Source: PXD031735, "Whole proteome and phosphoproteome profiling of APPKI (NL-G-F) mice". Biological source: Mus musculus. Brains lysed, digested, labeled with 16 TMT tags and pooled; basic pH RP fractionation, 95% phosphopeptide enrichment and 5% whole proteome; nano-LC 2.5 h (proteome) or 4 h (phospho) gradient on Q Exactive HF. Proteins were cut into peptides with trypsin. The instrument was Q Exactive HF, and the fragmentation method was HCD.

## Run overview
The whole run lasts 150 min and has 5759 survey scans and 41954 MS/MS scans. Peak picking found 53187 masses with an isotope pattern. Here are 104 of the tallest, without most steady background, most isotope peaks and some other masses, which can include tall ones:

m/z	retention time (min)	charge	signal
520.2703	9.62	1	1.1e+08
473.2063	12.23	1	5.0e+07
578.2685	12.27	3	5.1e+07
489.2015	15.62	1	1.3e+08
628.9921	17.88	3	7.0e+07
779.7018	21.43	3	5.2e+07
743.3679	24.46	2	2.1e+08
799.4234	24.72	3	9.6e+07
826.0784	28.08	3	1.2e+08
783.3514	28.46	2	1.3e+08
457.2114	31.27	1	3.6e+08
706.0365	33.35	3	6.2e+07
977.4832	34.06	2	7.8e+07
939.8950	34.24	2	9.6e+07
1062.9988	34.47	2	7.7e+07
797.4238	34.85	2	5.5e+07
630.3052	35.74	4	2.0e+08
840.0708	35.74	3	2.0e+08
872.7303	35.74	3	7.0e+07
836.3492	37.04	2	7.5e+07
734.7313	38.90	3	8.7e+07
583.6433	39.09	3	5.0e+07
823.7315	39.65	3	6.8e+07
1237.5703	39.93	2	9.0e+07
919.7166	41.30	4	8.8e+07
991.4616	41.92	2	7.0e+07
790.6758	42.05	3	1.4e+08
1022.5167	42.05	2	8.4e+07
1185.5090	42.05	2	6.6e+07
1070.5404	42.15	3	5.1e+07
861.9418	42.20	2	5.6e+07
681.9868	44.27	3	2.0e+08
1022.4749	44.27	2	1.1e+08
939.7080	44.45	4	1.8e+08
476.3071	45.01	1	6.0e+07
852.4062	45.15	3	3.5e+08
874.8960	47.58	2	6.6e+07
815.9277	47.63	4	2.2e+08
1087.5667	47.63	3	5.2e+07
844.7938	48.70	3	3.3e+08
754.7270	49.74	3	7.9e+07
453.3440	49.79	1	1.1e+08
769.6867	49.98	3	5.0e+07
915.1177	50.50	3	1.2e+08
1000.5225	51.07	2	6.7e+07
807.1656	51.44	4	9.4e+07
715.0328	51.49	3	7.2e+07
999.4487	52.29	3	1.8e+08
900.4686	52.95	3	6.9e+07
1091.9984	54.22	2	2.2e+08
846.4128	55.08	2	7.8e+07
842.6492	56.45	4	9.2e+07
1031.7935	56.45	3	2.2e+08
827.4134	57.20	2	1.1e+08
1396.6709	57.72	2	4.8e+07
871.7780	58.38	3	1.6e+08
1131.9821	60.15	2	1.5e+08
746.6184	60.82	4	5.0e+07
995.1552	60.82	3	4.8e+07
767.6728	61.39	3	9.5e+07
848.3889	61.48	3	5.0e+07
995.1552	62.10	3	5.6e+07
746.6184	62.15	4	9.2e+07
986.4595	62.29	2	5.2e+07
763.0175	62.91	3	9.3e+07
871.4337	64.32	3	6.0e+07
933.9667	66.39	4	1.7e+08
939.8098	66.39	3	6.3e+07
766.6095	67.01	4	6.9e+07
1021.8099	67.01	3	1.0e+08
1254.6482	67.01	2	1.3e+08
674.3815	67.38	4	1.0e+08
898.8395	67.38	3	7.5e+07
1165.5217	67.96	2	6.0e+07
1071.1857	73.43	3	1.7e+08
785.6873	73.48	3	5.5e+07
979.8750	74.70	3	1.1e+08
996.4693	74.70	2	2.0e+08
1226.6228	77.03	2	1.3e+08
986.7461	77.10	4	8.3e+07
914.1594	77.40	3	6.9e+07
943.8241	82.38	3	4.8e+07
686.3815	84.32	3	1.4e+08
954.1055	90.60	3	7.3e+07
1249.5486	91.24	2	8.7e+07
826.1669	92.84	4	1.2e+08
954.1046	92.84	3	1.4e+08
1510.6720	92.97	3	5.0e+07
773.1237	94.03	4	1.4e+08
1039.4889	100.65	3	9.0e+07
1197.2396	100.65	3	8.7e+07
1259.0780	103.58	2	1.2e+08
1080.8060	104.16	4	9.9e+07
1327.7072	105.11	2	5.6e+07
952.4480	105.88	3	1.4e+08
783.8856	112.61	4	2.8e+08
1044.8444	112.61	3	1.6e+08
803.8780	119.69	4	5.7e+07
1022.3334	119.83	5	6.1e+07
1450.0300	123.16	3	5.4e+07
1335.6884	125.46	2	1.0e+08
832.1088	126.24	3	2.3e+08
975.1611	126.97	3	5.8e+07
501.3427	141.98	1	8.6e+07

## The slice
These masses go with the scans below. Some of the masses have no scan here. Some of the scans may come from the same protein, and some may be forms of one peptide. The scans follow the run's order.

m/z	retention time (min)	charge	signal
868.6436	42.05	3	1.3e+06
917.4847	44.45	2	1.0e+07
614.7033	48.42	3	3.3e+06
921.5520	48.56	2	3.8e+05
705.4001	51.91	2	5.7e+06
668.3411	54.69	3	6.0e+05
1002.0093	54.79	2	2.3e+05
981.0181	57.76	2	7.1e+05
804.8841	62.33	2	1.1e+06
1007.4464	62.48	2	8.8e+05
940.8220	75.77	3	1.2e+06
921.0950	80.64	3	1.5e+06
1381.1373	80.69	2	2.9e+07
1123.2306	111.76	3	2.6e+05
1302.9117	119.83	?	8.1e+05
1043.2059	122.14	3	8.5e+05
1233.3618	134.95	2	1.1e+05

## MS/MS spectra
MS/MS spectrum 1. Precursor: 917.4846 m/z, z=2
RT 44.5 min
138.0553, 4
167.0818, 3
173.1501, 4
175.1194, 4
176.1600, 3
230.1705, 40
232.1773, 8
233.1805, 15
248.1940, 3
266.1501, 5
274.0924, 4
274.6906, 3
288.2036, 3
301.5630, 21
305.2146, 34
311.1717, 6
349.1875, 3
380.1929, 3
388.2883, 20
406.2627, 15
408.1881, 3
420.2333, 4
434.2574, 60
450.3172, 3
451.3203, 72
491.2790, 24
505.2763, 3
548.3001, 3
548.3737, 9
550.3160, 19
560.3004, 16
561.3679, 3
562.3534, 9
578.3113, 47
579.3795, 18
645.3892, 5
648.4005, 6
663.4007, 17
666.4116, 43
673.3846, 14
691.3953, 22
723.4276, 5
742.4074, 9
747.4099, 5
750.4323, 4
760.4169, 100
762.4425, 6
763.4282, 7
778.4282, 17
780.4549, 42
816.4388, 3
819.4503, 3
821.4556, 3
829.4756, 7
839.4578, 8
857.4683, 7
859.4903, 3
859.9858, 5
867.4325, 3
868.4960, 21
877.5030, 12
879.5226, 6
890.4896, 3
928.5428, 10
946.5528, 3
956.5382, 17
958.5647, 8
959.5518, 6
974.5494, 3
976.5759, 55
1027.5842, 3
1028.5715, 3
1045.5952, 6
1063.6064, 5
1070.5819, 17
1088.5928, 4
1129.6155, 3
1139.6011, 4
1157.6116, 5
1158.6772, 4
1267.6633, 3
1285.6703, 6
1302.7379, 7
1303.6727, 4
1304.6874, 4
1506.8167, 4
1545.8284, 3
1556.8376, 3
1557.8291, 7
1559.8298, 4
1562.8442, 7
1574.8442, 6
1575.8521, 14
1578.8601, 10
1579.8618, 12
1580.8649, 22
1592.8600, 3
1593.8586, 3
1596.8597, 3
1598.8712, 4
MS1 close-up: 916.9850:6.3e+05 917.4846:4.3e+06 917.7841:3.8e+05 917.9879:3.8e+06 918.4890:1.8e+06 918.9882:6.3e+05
Plausible peptides: {"(tmtpro)-EGSLS(ph)PVNSQK(tmtpro)": "confident"}
Source protein: E3 ubiquitin-protein ligase HECW1 (Hecw1, Q8K4P8)
Annotated peaks:
451.3203: y1
579.3795: y2
666.4116: y3
780.4549: y4
879.5226: y5
976.5759: y6
434.2574: b1
491.2790: b2
578.3113: b3
691.3953: b4
561.3679: y2-18
562.3534: y2-17
648.4005: y3-18
762.4425: y4-18
763.4282: y4-17
958.5647: y6-18
959.5518: y6-17
1045.5952: y7-98
1158.6772: y8-98
1302.7379: y10-98
560.3004: b3-18
673.3846: b4-18
760.4169: b5-98
857.4683: b6-98
956.5382: b7-98
1070.5819: b8-98
1157.6116: b9-98
1285.6703: b10-98
406.2627: a1
550.3160: a3
663.4007: a4
868.4960: parent-98^2
311.1717: internal PVN
305.2146: intact tag

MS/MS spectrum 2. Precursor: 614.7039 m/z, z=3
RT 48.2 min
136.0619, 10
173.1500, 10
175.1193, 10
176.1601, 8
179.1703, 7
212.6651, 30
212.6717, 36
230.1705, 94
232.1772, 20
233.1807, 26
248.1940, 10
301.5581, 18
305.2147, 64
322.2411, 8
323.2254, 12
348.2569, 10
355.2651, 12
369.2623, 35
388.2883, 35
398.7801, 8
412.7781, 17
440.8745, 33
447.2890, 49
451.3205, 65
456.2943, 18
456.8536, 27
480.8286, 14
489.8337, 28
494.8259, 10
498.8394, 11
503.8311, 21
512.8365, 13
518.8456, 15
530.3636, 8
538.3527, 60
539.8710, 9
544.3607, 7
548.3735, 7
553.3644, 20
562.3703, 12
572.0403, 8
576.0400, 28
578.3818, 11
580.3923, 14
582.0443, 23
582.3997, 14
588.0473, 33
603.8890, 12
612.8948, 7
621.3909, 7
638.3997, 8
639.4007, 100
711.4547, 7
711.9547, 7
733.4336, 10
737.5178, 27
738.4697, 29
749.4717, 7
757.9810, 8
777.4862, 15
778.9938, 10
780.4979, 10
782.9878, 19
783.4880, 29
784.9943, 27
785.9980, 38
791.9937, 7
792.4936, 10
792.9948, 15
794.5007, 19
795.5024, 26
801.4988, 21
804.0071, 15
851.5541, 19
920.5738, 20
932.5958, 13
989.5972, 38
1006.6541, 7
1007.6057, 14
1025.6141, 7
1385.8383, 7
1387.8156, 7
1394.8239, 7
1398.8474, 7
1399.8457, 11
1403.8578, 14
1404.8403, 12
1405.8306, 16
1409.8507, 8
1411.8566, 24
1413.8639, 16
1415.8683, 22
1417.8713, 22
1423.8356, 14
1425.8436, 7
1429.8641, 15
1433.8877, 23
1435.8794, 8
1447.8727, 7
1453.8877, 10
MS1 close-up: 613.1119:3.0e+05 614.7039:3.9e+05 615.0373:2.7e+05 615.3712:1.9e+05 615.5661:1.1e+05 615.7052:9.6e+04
Plausible peptides: {"(tmtpro)-K(tmtpro)SS(ph)LVTSK(tmtpro)": "confident"}
Source protein: Alpha-endosulfine (Ensa, P60840)
Annotated peaks:
451.3205: y1
538.3527: y2
639.4007: y3
738.4697: y4
851.5541: y5
737.5178: b1
369.2623: b1^2
412.7781: b2^2
621.3909: y3-18
920.5738: y6-98
1007.6057: y7-98
447.2890: b3-98^2
1006.6541: b4-98
503.8311: b4-98^2
553.3644: b5-98^2
603.8890: b6-98^2
582.0443: parent-98^3
305.2147: intact tag

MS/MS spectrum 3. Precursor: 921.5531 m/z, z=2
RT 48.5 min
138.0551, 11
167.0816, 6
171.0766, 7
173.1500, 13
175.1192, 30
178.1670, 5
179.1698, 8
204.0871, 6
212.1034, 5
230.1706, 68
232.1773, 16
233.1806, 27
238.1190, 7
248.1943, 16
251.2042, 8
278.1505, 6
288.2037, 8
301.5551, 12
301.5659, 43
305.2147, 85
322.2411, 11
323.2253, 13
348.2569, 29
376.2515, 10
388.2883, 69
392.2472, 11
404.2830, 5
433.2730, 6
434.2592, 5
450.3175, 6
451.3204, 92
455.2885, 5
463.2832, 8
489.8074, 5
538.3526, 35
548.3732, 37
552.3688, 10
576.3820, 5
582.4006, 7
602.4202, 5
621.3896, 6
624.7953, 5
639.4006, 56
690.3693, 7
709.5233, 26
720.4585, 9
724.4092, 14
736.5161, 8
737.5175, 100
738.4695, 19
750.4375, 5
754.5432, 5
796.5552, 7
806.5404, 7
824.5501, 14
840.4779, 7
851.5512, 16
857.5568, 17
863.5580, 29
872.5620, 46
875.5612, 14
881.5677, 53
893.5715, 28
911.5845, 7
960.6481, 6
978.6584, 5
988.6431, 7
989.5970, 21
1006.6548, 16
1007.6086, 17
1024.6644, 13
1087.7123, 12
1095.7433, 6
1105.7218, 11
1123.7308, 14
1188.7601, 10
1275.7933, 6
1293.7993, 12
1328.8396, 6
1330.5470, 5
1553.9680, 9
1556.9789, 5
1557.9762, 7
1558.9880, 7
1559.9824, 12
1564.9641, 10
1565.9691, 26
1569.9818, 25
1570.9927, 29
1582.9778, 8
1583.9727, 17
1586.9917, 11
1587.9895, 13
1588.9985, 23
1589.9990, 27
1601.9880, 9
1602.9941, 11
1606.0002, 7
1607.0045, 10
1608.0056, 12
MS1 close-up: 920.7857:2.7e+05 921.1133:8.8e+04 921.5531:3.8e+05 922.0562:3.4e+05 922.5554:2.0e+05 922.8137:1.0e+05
The same neutral mass as scan 2, in a different charge state and at about the same time. Shared peaks include scan 2's b1, y1, y2, y3, y4 and y5.
Plausible peptides: {"(tmtpro)-K(tmtpro)SS(ph)LVTSK(tmtpro)": "probable"}
Source protein: Alpha-endosulfine (Ensa, P60840)
Annotated peaks:
451.3204: y1
538.3526: y2
639.4006: y3
738.4695: y4
851.5512: y5
737.5175: b1
824.5501: b2
621.3896: y3-18
720.4585: y4-18
1007.6086: y7-98
806.5404: b2-18
893.5715: b3-98
1006.6548: b4-98
1105.7218: b5-98
1293.7993: b7-98
709.5233: a1
796.5552: a2
872.5620: parent-98^2
305.2147: intact tag

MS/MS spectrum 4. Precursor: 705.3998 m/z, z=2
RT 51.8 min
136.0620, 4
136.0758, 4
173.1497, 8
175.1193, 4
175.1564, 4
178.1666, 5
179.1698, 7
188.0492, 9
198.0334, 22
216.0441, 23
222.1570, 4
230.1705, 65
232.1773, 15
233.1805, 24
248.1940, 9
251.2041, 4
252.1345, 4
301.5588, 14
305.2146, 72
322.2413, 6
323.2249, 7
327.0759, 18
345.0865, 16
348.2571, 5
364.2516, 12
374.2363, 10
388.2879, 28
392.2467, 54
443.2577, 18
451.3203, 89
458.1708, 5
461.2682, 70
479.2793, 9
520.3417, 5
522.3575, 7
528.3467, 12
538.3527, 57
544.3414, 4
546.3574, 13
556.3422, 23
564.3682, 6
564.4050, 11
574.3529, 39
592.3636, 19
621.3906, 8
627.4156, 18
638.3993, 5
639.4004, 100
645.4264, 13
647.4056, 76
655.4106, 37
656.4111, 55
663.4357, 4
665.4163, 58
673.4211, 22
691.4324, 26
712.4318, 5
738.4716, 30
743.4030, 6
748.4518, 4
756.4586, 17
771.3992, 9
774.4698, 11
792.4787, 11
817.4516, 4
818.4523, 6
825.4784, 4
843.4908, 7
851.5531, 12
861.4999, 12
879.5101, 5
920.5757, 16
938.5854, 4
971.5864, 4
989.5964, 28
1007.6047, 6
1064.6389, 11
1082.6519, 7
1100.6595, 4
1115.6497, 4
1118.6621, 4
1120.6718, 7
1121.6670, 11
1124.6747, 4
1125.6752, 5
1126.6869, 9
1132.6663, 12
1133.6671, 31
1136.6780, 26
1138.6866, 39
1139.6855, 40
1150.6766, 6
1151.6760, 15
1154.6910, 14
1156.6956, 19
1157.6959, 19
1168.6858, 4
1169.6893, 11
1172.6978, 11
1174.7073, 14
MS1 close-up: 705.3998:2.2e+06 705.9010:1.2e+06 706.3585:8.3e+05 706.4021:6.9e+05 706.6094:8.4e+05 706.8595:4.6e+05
Against scan 2, this peptide measures about 432.30 Da lighter. Recurring here: scan 2's y1, y2, y3, y4 and y5.
Plausible peptides: {"(tmtpro)-SS(ph)LVTSK(tmtpro)": "probable"}
Source protein: Alpha-endosulfine (Ensa, P60840)
Annotated peaks:
451.3203: y1
538.3527: y2
639.4004: y3
738.4716: y4
851.5531: y5
392.2467: b1
771.3992: b4
520.3417: y2-18
621.3906: y3-18
920.5757: y6-98
461.2682: b2-98
574.3529: b3-98
673.4211: b4-98
774.4698: b5-98
861.4999: b6-98
364.2516: a1
743.4030: a4
656.4111: parent-98^2
305.2146: intact tag

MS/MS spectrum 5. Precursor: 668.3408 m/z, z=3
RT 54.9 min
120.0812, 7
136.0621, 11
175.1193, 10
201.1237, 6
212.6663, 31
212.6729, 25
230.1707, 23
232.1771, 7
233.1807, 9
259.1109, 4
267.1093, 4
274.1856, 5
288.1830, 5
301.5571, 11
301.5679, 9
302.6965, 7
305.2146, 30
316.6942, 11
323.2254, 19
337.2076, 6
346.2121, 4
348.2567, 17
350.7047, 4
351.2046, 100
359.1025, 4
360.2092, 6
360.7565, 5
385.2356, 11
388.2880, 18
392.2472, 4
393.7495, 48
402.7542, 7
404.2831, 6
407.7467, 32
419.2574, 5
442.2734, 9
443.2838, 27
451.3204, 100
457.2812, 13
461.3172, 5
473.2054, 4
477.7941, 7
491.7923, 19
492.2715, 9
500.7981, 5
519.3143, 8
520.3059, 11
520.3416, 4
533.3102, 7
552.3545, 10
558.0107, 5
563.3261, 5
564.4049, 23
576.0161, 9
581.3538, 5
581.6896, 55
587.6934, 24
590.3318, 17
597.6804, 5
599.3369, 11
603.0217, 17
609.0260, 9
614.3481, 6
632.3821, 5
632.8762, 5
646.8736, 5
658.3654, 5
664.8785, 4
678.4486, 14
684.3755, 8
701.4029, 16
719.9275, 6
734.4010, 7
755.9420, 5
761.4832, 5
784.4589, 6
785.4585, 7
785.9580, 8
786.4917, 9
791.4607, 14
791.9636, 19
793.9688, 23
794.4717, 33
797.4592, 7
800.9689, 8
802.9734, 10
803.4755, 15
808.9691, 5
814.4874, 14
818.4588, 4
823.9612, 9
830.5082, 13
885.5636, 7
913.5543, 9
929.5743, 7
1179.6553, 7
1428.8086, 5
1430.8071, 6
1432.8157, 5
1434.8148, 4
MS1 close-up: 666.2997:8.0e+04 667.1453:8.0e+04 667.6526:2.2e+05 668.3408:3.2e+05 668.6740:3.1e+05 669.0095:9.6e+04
Plausible peptides: {"(tmtpro)-RNGS(ph)IVS(ph)M(ox)NLK(tmtpro)": "confident"}
Source protein: Potassium voltage-gated channel subfamily B member 2 (Kcnb2, A6H8H5)
Annotated peaks:
451.3204: y1
564.4049: y2
678.4486: y3
461.3172: b1
288.1830: b2^2
632.3821: b3
316.6942: b3^2
761.4832: y4-64
701.4029: b4-98
351.2046: b4-98^2
814.4874: b5-98
407.7467: b5-98^2
913.5543: b6-98
457.2812: b6-98^2
305.2146: intact tag

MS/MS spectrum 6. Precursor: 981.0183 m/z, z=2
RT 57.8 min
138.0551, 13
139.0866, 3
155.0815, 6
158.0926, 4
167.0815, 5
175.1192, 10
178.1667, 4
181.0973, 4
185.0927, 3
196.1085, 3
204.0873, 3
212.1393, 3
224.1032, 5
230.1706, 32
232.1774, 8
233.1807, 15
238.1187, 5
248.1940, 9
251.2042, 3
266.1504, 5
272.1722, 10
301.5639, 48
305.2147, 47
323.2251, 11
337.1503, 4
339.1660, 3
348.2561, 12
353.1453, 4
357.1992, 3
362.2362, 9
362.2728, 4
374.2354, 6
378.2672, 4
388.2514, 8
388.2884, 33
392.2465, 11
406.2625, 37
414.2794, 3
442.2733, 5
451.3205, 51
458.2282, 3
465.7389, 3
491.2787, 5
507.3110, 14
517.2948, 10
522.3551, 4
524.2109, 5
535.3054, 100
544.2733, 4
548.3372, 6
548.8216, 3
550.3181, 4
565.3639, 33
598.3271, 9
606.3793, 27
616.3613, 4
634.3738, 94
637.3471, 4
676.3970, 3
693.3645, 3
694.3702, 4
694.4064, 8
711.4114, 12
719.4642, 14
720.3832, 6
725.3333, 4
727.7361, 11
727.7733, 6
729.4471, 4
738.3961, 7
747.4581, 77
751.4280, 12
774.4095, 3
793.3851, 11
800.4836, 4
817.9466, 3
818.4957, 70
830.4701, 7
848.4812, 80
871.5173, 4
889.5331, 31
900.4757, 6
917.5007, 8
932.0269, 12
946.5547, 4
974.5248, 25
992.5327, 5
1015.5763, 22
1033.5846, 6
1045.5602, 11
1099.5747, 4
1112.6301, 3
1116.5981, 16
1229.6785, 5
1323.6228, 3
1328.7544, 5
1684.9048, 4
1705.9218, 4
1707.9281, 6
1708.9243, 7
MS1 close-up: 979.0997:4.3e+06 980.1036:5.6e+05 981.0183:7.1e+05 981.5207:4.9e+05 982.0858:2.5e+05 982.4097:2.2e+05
Plausible peptides: {"(tmtpro)-TEVLAAGS(ph)PGENK(tmtpro)": "confident"}
Source protein: Metal transporter CNNM2 (Cnnm2, Q3TWN3)
Annotated peaks:
451.3205: y1
565.3639: y2
694.4064: y3
751.4280: y4
848.4812: y5
406.2625: b1
535.3054: b2
634.3738: b3
747.4581: b4
818.4957: b5
889.5331: b6
946.5547: b7
548.3372: y2-17
676.3970: y3-18
830.4701: y5-18
917.5007: y6-98
974.5248: y7-98
1045.5602: y8-98
1116.5981: y9-98
1229.6785: y10-98
1328.7544: y11-98
517.2948: b2-18
616.3613: b3-18
729.4471: b4-18
800.4836: b5-18
871.5173: b6-18
1015.5763: b8-98
1112.6301: b9-98
378.2672: a1
507.3110: a2
606.3793: a3
719.4642: a4
932.0269: parent-98^2
155.0815: internal PG
305.2147: intact tag

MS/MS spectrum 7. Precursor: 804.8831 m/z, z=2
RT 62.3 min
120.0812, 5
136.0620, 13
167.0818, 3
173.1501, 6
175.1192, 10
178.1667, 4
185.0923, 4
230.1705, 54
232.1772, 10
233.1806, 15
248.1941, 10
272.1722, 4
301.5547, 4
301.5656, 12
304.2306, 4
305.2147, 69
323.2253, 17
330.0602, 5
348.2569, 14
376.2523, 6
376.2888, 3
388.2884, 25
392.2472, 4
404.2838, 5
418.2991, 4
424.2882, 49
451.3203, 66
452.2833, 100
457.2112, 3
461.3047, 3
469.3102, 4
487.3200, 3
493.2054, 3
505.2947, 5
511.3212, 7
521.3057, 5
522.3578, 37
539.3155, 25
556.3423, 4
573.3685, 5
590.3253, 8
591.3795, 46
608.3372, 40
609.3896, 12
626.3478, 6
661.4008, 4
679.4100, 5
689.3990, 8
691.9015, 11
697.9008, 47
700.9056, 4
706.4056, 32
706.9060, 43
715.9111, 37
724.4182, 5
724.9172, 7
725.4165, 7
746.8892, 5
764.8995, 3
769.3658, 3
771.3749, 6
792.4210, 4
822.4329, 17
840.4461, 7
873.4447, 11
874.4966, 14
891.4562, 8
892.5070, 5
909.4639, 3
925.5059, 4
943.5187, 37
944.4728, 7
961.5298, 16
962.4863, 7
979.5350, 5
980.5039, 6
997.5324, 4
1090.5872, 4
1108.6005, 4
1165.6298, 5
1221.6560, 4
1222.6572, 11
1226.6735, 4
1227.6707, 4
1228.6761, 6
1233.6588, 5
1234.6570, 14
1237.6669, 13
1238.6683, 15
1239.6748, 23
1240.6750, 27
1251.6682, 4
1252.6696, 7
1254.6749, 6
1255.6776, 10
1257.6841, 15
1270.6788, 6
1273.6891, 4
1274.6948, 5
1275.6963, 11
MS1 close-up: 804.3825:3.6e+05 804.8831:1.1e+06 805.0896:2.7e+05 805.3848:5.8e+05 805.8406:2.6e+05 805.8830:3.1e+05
Plausible peptides: {"(tmtpro)-FSS(ph)VDS(ph)AK(tmtpro)": "likely", "(tmtpro)-FS(ph)SVDS(ph)AK(tmtpro)": "unlikely"}
Source protein: E3 ubiquitin-protein ligase HECW1 (Hecw1, Q8K4P8)
Annotated peaks (top candidate):
451.3203: y1
522.3578: y2
452.2833: b1
539.3155: b2
591.3795: y3-98
706.4056: y4-98
521.3057: b2-18
608.3372: b3-98
822.4329: b5-98
424.2882: a1
511.3212: a2
120.0812: imm. F
305.2147: intact tag

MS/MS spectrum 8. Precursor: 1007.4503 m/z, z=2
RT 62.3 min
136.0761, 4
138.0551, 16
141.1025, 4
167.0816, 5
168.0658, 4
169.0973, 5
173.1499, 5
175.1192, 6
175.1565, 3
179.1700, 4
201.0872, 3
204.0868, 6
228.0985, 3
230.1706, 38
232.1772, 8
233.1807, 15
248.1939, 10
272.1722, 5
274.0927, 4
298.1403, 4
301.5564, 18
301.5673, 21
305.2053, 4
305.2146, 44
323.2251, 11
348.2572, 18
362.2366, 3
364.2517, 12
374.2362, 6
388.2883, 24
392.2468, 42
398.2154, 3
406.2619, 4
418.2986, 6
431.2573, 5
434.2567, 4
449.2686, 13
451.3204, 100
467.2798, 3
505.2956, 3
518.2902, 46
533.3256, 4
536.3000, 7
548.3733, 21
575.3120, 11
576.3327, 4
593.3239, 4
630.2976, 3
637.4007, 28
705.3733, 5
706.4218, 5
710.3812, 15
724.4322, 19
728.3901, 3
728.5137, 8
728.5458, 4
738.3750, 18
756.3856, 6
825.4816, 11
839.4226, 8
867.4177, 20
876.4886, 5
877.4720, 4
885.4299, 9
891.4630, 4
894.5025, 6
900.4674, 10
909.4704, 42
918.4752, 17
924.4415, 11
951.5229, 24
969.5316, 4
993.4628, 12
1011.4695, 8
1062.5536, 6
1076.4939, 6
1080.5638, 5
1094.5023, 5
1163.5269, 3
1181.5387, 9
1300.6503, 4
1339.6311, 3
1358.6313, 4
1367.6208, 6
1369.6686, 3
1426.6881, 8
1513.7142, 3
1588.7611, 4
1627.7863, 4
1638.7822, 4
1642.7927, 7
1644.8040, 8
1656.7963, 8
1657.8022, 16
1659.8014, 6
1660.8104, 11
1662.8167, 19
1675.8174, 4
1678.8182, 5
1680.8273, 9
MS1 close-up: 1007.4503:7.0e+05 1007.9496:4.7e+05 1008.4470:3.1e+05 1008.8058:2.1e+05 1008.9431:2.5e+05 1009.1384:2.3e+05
Plausible peptides: {"(tmtpro)-SGS(ph)GYEGS(ph)TSWK(tmtpro)": "likely", "(tmtpro)-SGS(ph)GYEGST(ph)SWK(tmtpro)": "unlikely"}
Source protein: C-type lectin domain family 2 member L (Clec2l, P0C7M9)
Annotated peaks (top candidate):
451.3204: y1
637.4007: y2
724.4322: y3
825.4816: y4
392.2468: b1
449.2686: b2
706.4218: y3-18
894.5025: y5-98
951.5229: y6-98
1080.5638: y7-98
1300.6503: y9-98
431.2573: b2-18
518.2902: b3-98
575.3120: b4-98
738.3750: b5-98
867.4177: b6-98
924.4415: b7-98
364.2517: a1
136.0761: imm. Y
305.2146: intact tag

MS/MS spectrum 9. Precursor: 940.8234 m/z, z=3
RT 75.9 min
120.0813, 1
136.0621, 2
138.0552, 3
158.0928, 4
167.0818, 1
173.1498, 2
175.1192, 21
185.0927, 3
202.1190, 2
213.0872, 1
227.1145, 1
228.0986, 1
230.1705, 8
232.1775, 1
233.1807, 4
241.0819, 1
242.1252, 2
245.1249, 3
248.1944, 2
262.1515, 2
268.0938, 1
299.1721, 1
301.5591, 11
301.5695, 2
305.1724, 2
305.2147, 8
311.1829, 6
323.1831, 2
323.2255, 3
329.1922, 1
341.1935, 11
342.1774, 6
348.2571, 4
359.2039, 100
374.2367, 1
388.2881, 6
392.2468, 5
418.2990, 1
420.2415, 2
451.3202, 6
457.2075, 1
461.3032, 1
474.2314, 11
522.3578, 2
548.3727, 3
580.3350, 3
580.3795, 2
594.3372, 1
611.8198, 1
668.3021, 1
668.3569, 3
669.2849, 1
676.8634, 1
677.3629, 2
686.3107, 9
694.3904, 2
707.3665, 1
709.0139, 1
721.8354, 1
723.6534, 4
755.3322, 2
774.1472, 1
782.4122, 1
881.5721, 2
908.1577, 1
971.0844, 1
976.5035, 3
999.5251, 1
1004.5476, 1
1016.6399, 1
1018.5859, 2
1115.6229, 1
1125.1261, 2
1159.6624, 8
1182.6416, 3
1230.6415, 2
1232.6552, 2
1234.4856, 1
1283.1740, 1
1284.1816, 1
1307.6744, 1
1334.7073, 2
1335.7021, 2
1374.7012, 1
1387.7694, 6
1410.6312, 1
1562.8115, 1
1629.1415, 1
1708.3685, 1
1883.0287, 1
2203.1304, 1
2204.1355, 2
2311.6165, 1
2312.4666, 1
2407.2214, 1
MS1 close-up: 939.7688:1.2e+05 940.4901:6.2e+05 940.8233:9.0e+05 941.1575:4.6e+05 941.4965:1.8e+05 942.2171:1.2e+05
Plausible peptides: {"(tmtpro)-SGK(tmtpro)YDLDFK(tmtpro)S(ph)PDDPSR picked at isotope +1": "confident"}
Source protein: Alpha-enolase (Eno1, P17182)
Annotated peaks:
175.1192: y1
262.1515: y2
359.2039: y3
474.2314: y4
686.3107: y6
392.2468: b1
881.5721: b3
1159.6624: b5
580.3350: b5^2
1387.7694: b7
694.3904: b7^2
158.0928: y1-17
245.1249: y2-17
341.1935: y3-18
342.1774: y3-17
457.2075: y4-17
668.3021: y6-18
669.2849: y6-17
755.3322: y7-98
1334.7073: y9-98
1562.8115: y11-98
1018.5859: b10-98^2
167.0818: internal PS-18
185.0927: internal PS
213.0872: internal PD
580.3795: internal FK(tmtpro)
120.0813: imm. F
305.2147: intact tag
1335.7021: y9-98 M+1

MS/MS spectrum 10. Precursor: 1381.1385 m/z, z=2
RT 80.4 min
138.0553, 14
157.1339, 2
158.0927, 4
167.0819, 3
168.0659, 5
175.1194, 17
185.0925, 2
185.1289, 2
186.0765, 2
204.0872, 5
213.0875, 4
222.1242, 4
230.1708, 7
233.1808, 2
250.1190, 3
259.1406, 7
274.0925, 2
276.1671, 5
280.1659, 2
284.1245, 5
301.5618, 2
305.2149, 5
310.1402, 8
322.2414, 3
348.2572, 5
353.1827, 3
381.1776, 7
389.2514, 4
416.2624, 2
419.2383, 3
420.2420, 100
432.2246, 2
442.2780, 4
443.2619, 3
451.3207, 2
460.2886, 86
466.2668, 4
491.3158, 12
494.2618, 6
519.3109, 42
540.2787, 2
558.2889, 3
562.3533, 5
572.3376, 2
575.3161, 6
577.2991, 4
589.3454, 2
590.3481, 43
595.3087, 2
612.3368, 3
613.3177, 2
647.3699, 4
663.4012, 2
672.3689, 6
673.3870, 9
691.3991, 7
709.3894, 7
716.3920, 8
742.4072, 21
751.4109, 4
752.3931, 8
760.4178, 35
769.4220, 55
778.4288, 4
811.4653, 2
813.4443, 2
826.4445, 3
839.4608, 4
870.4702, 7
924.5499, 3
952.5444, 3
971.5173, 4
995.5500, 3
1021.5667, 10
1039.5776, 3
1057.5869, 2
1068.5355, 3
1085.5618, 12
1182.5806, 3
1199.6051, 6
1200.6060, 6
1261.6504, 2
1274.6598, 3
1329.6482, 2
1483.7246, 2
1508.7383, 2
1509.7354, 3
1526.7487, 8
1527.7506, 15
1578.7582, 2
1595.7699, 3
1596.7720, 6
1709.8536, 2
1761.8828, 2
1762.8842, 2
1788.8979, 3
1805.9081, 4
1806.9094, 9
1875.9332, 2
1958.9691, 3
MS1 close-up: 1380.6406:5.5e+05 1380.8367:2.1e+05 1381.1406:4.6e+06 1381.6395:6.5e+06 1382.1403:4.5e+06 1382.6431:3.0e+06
Plausible peptides: {"(tmtpro)-DVATS(ph)PIS(ph)PTENNTTPPDALTR": "probable"}
Source protein: non-specific serine/threonine protein kinase (Pak1, G5E884)
Annotated peaks:
175.1194: y1
276.1671: y2
389.2514: y3
460.2886: y4
575.3161: y5
672.3689: y6
769.4220: y7
870.4702: y8
971.5173: y9
1085.5618: y10
1199.6051: y11
1526.7487: y14
420.2420: b1
519.3109: b2
590.3481: b3
691.3991: b4
1068.5355: b7
158.0927: y1-17
259.1406: y2-17
442.2780: y4-18
443.2619: y4-17
558.2889: y5-17
751.4109: y7-18
752.3931: y7-17
1182.5806: y11-17
1508.7383: y14-18
1595.7699: y15-98
1805.9081: y17-98
572.3376: b3-18
673.3870: b4-18
760.4178: b5-98
491.3158: a2
562.3533: a3
663.4012: a4
157.1339: internal AL-28
185.0925: internal PD-28
185.1289: internal AL
213.0875: internal PD
284.1245: internal PDA
310.1402: internal PPD
381.1776: internal PPDA
494.2618: internal PPDAL
595.3087: internal PPDALT
305.2149: intact tag
1200.6060: y11 M+1

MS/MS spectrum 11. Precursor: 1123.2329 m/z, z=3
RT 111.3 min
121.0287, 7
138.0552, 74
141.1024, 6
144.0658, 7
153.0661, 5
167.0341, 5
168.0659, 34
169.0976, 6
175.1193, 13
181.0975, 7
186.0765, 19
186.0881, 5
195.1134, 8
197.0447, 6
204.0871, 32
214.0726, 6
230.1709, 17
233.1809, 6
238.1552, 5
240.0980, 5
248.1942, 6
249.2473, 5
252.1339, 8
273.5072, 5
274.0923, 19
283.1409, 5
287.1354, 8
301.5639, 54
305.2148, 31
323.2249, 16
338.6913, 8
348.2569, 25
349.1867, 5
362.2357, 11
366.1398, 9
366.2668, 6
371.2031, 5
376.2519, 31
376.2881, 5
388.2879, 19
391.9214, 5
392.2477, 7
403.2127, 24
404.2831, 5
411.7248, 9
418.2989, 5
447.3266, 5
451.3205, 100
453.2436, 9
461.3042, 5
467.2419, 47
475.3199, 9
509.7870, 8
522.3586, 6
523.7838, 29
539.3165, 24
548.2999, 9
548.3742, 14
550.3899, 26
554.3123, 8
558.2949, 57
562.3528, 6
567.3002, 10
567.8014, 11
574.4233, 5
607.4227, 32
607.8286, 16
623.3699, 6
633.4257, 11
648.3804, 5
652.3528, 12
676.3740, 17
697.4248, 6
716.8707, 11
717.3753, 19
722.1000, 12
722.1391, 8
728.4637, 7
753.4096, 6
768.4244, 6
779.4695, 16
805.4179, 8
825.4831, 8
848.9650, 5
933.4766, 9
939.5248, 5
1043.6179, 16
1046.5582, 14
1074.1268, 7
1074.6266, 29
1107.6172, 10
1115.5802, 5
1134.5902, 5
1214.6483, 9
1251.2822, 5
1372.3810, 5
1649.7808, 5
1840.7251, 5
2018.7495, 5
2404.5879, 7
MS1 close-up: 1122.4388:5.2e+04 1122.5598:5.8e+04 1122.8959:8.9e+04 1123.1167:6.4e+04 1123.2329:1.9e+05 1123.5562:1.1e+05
Plausible peptides: {"(tmtpro)-SHFEQWGT(ph)LTDC(cam)VVMRDPNTK(tmtpro)R picked at isotope +2": "unlikely", "(tmtpro)-SHFEQWGTLT(ph)DC(cam)VVMRDPNTK(tmtpro)R picked at isotope +2": "unlikely", "(tmtpro)-SHFEQWGTLTDC(cam)VVMRDPNT(ph)K(tmtpro)R picked at isotope +2": "unlikely"}
Source protein: Heterogeneous nuclear ribonucleoprotein A1 (Hnrnpa1, P49312), if the peptide is right
Annotated peaks (top candidate):
175.1193: y1
607.4227: y2
392.2477: b1
676.3740: b3
338.6913: b3^2
805.4179: b4
403.2127: b4^2
933.4766: b5
467.2419: b5^2
1046.5582: y15-98^2
648.3804: a3
305.2148: intact tag

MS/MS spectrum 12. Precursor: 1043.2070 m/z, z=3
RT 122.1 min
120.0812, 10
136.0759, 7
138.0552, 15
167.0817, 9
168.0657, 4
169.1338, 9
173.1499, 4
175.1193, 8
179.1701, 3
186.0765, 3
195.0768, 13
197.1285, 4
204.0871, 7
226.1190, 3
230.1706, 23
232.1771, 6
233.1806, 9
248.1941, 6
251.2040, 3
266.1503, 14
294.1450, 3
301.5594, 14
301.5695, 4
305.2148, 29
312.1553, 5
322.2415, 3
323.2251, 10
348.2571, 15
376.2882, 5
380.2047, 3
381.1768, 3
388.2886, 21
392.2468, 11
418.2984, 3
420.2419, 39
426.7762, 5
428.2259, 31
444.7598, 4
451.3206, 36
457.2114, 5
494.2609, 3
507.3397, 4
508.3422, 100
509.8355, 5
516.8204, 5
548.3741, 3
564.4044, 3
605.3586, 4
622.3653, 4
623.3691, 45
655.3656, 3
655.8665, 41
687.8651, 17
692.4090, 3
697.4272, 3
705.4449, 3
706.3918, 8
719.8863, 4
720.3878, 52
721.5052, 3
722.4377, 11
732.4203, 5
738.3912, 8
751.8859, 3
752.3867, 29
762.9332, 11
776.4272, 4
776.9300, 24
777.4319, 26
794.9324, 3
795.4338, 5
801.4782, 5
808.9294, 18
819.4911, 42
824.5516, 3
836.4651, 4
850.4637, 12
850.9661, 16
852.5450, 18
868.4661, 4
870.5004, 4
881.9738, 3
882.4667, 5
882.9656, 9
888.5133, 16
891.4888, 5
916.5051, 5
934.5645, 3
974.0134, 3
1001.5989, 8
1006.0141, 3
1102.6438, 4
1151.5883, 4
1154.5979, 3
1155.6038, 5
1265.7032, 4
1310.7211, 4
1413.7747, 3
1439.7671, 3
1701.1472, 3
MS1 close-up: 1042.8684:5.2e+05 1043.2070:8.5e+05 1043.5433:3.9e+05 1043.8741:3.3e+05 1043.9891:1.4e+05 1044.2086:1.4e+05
Plausible peptides: {"(tmtpro)-DK(tmtpro)PM(ox)YDEIFYTLS(ph)PVDGK(tmtpro) picked at isotope +1": "confident"}
Source protein: EH domain-containing protein 3 (Ehd3, Q9QXY6)
Annotated peaks:
451.3206: y1
508.3422: y2
623.3691: y3
722.4377: y4
819.4911: y5
420.2419: b1
852.5450: b2
426.7762: b2^2
687.8651: b6^2
752.3867: b7^2
808.9294: b8^2
882.4667: b9^2
605.3586: y3-18
801.4782: y5-18
888.5133: y6-98
444.7598: y6-98^2
1001.5989: y7-98
1102.6438: y8-98
1265.7032: y9-98
1310.7211: b6-64
1439.7671: b7-64
1006.0141: b11-17^2
392.2468: a1
824.5516: a2
169.1338: internal PV-28
197.1285: internal PV
312.1553: internal PVD
120.0812: imm. F
136.0759: imm. Y
305.2148: intact tag
882.9656: b9^2 M+1

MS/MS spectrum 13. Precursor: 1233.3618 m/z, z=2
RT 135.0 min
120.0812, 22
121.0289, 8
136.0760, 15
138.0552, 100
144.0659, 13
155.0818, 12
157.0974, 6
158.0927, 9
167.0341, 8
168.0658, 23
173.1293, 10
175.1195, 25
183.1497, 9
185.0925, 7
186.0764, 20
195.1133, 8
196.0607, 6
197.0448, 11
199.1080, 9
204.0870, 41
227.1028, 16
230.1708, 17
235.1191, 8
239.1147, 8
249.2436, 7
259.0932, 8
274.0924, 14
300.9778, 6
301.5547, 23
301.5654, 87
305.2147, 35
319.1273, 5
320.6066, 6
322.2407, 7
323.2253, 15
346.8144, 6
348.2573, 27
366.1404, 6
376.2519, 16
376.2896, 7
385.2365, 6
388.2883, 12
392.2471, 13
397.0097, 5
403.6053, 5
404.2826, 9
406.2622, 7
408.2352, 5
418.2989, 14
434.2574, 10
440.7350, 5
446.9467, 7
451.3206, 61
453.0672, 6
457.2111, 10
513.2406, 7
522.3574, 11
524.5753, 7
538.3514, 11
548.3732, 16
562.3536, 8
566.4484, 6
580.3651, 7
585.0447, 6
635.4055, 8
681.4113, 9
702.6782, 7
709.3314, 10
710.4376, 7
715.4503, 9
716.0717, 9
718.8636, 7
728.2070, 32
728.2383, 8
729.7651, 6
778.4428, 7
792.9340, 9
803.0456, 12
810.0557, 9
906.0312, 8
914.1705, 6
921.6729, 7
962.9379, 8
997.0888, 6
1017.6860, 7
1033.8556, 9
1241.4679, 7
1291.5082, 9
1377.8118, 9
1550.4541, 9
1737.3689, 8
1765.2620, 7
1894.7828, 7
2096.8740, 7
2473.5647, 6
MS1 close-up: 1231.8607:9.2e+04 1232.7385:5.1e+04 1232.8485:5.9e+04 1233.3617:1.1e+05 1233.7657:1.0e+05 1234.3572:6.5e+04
Plausible peptides: not identified

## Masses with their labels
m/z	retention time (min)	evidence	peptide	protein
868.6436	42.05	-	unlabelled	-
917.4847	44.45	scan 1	(tmtpro)-EGSLS(ph)PVNSQK(tmtpro)	Hecw1
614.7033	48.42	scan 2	(tmtpro)-K(tmtpro)SS(ph)LVTSK(tmtpro)	Ensa
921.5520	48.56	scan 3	(tmtpro)-K(tmtpro)SS(ph)LVTSK(tmtpro)	Ensa
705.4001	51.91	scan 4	(tmtpro)-SS(ph)LVTSK(tmtpro)	Ensa
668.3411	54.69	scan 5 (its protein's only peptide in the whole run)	(tmtpro)-RNGS(ph)IVS(ph)M(ox)NLK(tmtpro)	Kcnb2 (rests on one peptide)
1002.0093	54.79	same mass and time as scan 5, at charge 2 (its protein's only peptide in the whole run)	(tmtpro)-RNGS(ph)IVS(ph)M(ox)NLK(tmtpro)	Kcnb2 (rests on one peptide)
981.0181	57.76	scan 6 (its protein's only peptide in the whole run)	(tmtpro)-TEVLAAGS(ph)PGENK(tmtpro)	Cnnm2 (rests on one peptide)
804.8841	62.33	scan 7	(tmtpro)-FSS(ph)VDS(ph)AK(tmtpro) (site uncertain)	Hecw1
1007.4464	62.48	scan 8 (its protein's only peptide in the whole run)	(tmtpro)-SGS(ph)GYEGS(ph)TSWK(tmtpro) (site uncertain)	Clec2l (rests on one peptide)
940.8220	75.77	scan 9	(tmtpro)-SGK(tmtpro)YDLDFK(tmtpro)S(ph)PDDPSR picked at isotope +1	Eno1
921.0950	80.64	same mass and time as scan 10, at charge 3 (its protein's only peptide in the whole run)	(tmtpro)-DVATS(ph)PIS(ph)PTENNTTPPDALTR	Pak1 (rests on one peptide)
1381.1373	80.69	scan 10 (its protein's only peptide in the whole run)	(tmtpro)-DVATS(ph)PIS(ph)PTENNTTPPDALTR	Pak1 (rests on one peptide)
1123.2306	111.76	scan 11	(tmtpro)-SHFEQWGT(ph)LTDC(cam)VVMRDPNTK(tmtpro)R picked at isotope +2 (only a guess)	Hnrnpa1, if the peptide is right
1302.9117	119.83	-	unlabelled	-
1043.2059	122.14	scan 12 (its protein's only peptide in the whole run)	(tmtpro)-DK(tmtpro)PM(ox)YDEIFYTLS(ph)PVDGK(tmtpro) picked at isotope +1	Ehd3 (rests on one peptide)
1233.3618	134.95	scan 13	unlabelled	-

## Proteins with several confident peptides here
- Scans 1 and 7: 2 peptides of E3 ubiquitin-protein ligase HECW1 (Hecw1, Q8K4P8). These scans cover residues 716-723 and 933-943 of its 1604 residues.
- Scans 2, 3 and 4: 2 peptides of Alpha-endosulfine (Ensa, P60840). These scans cover residues 107-114 of its 121 residues.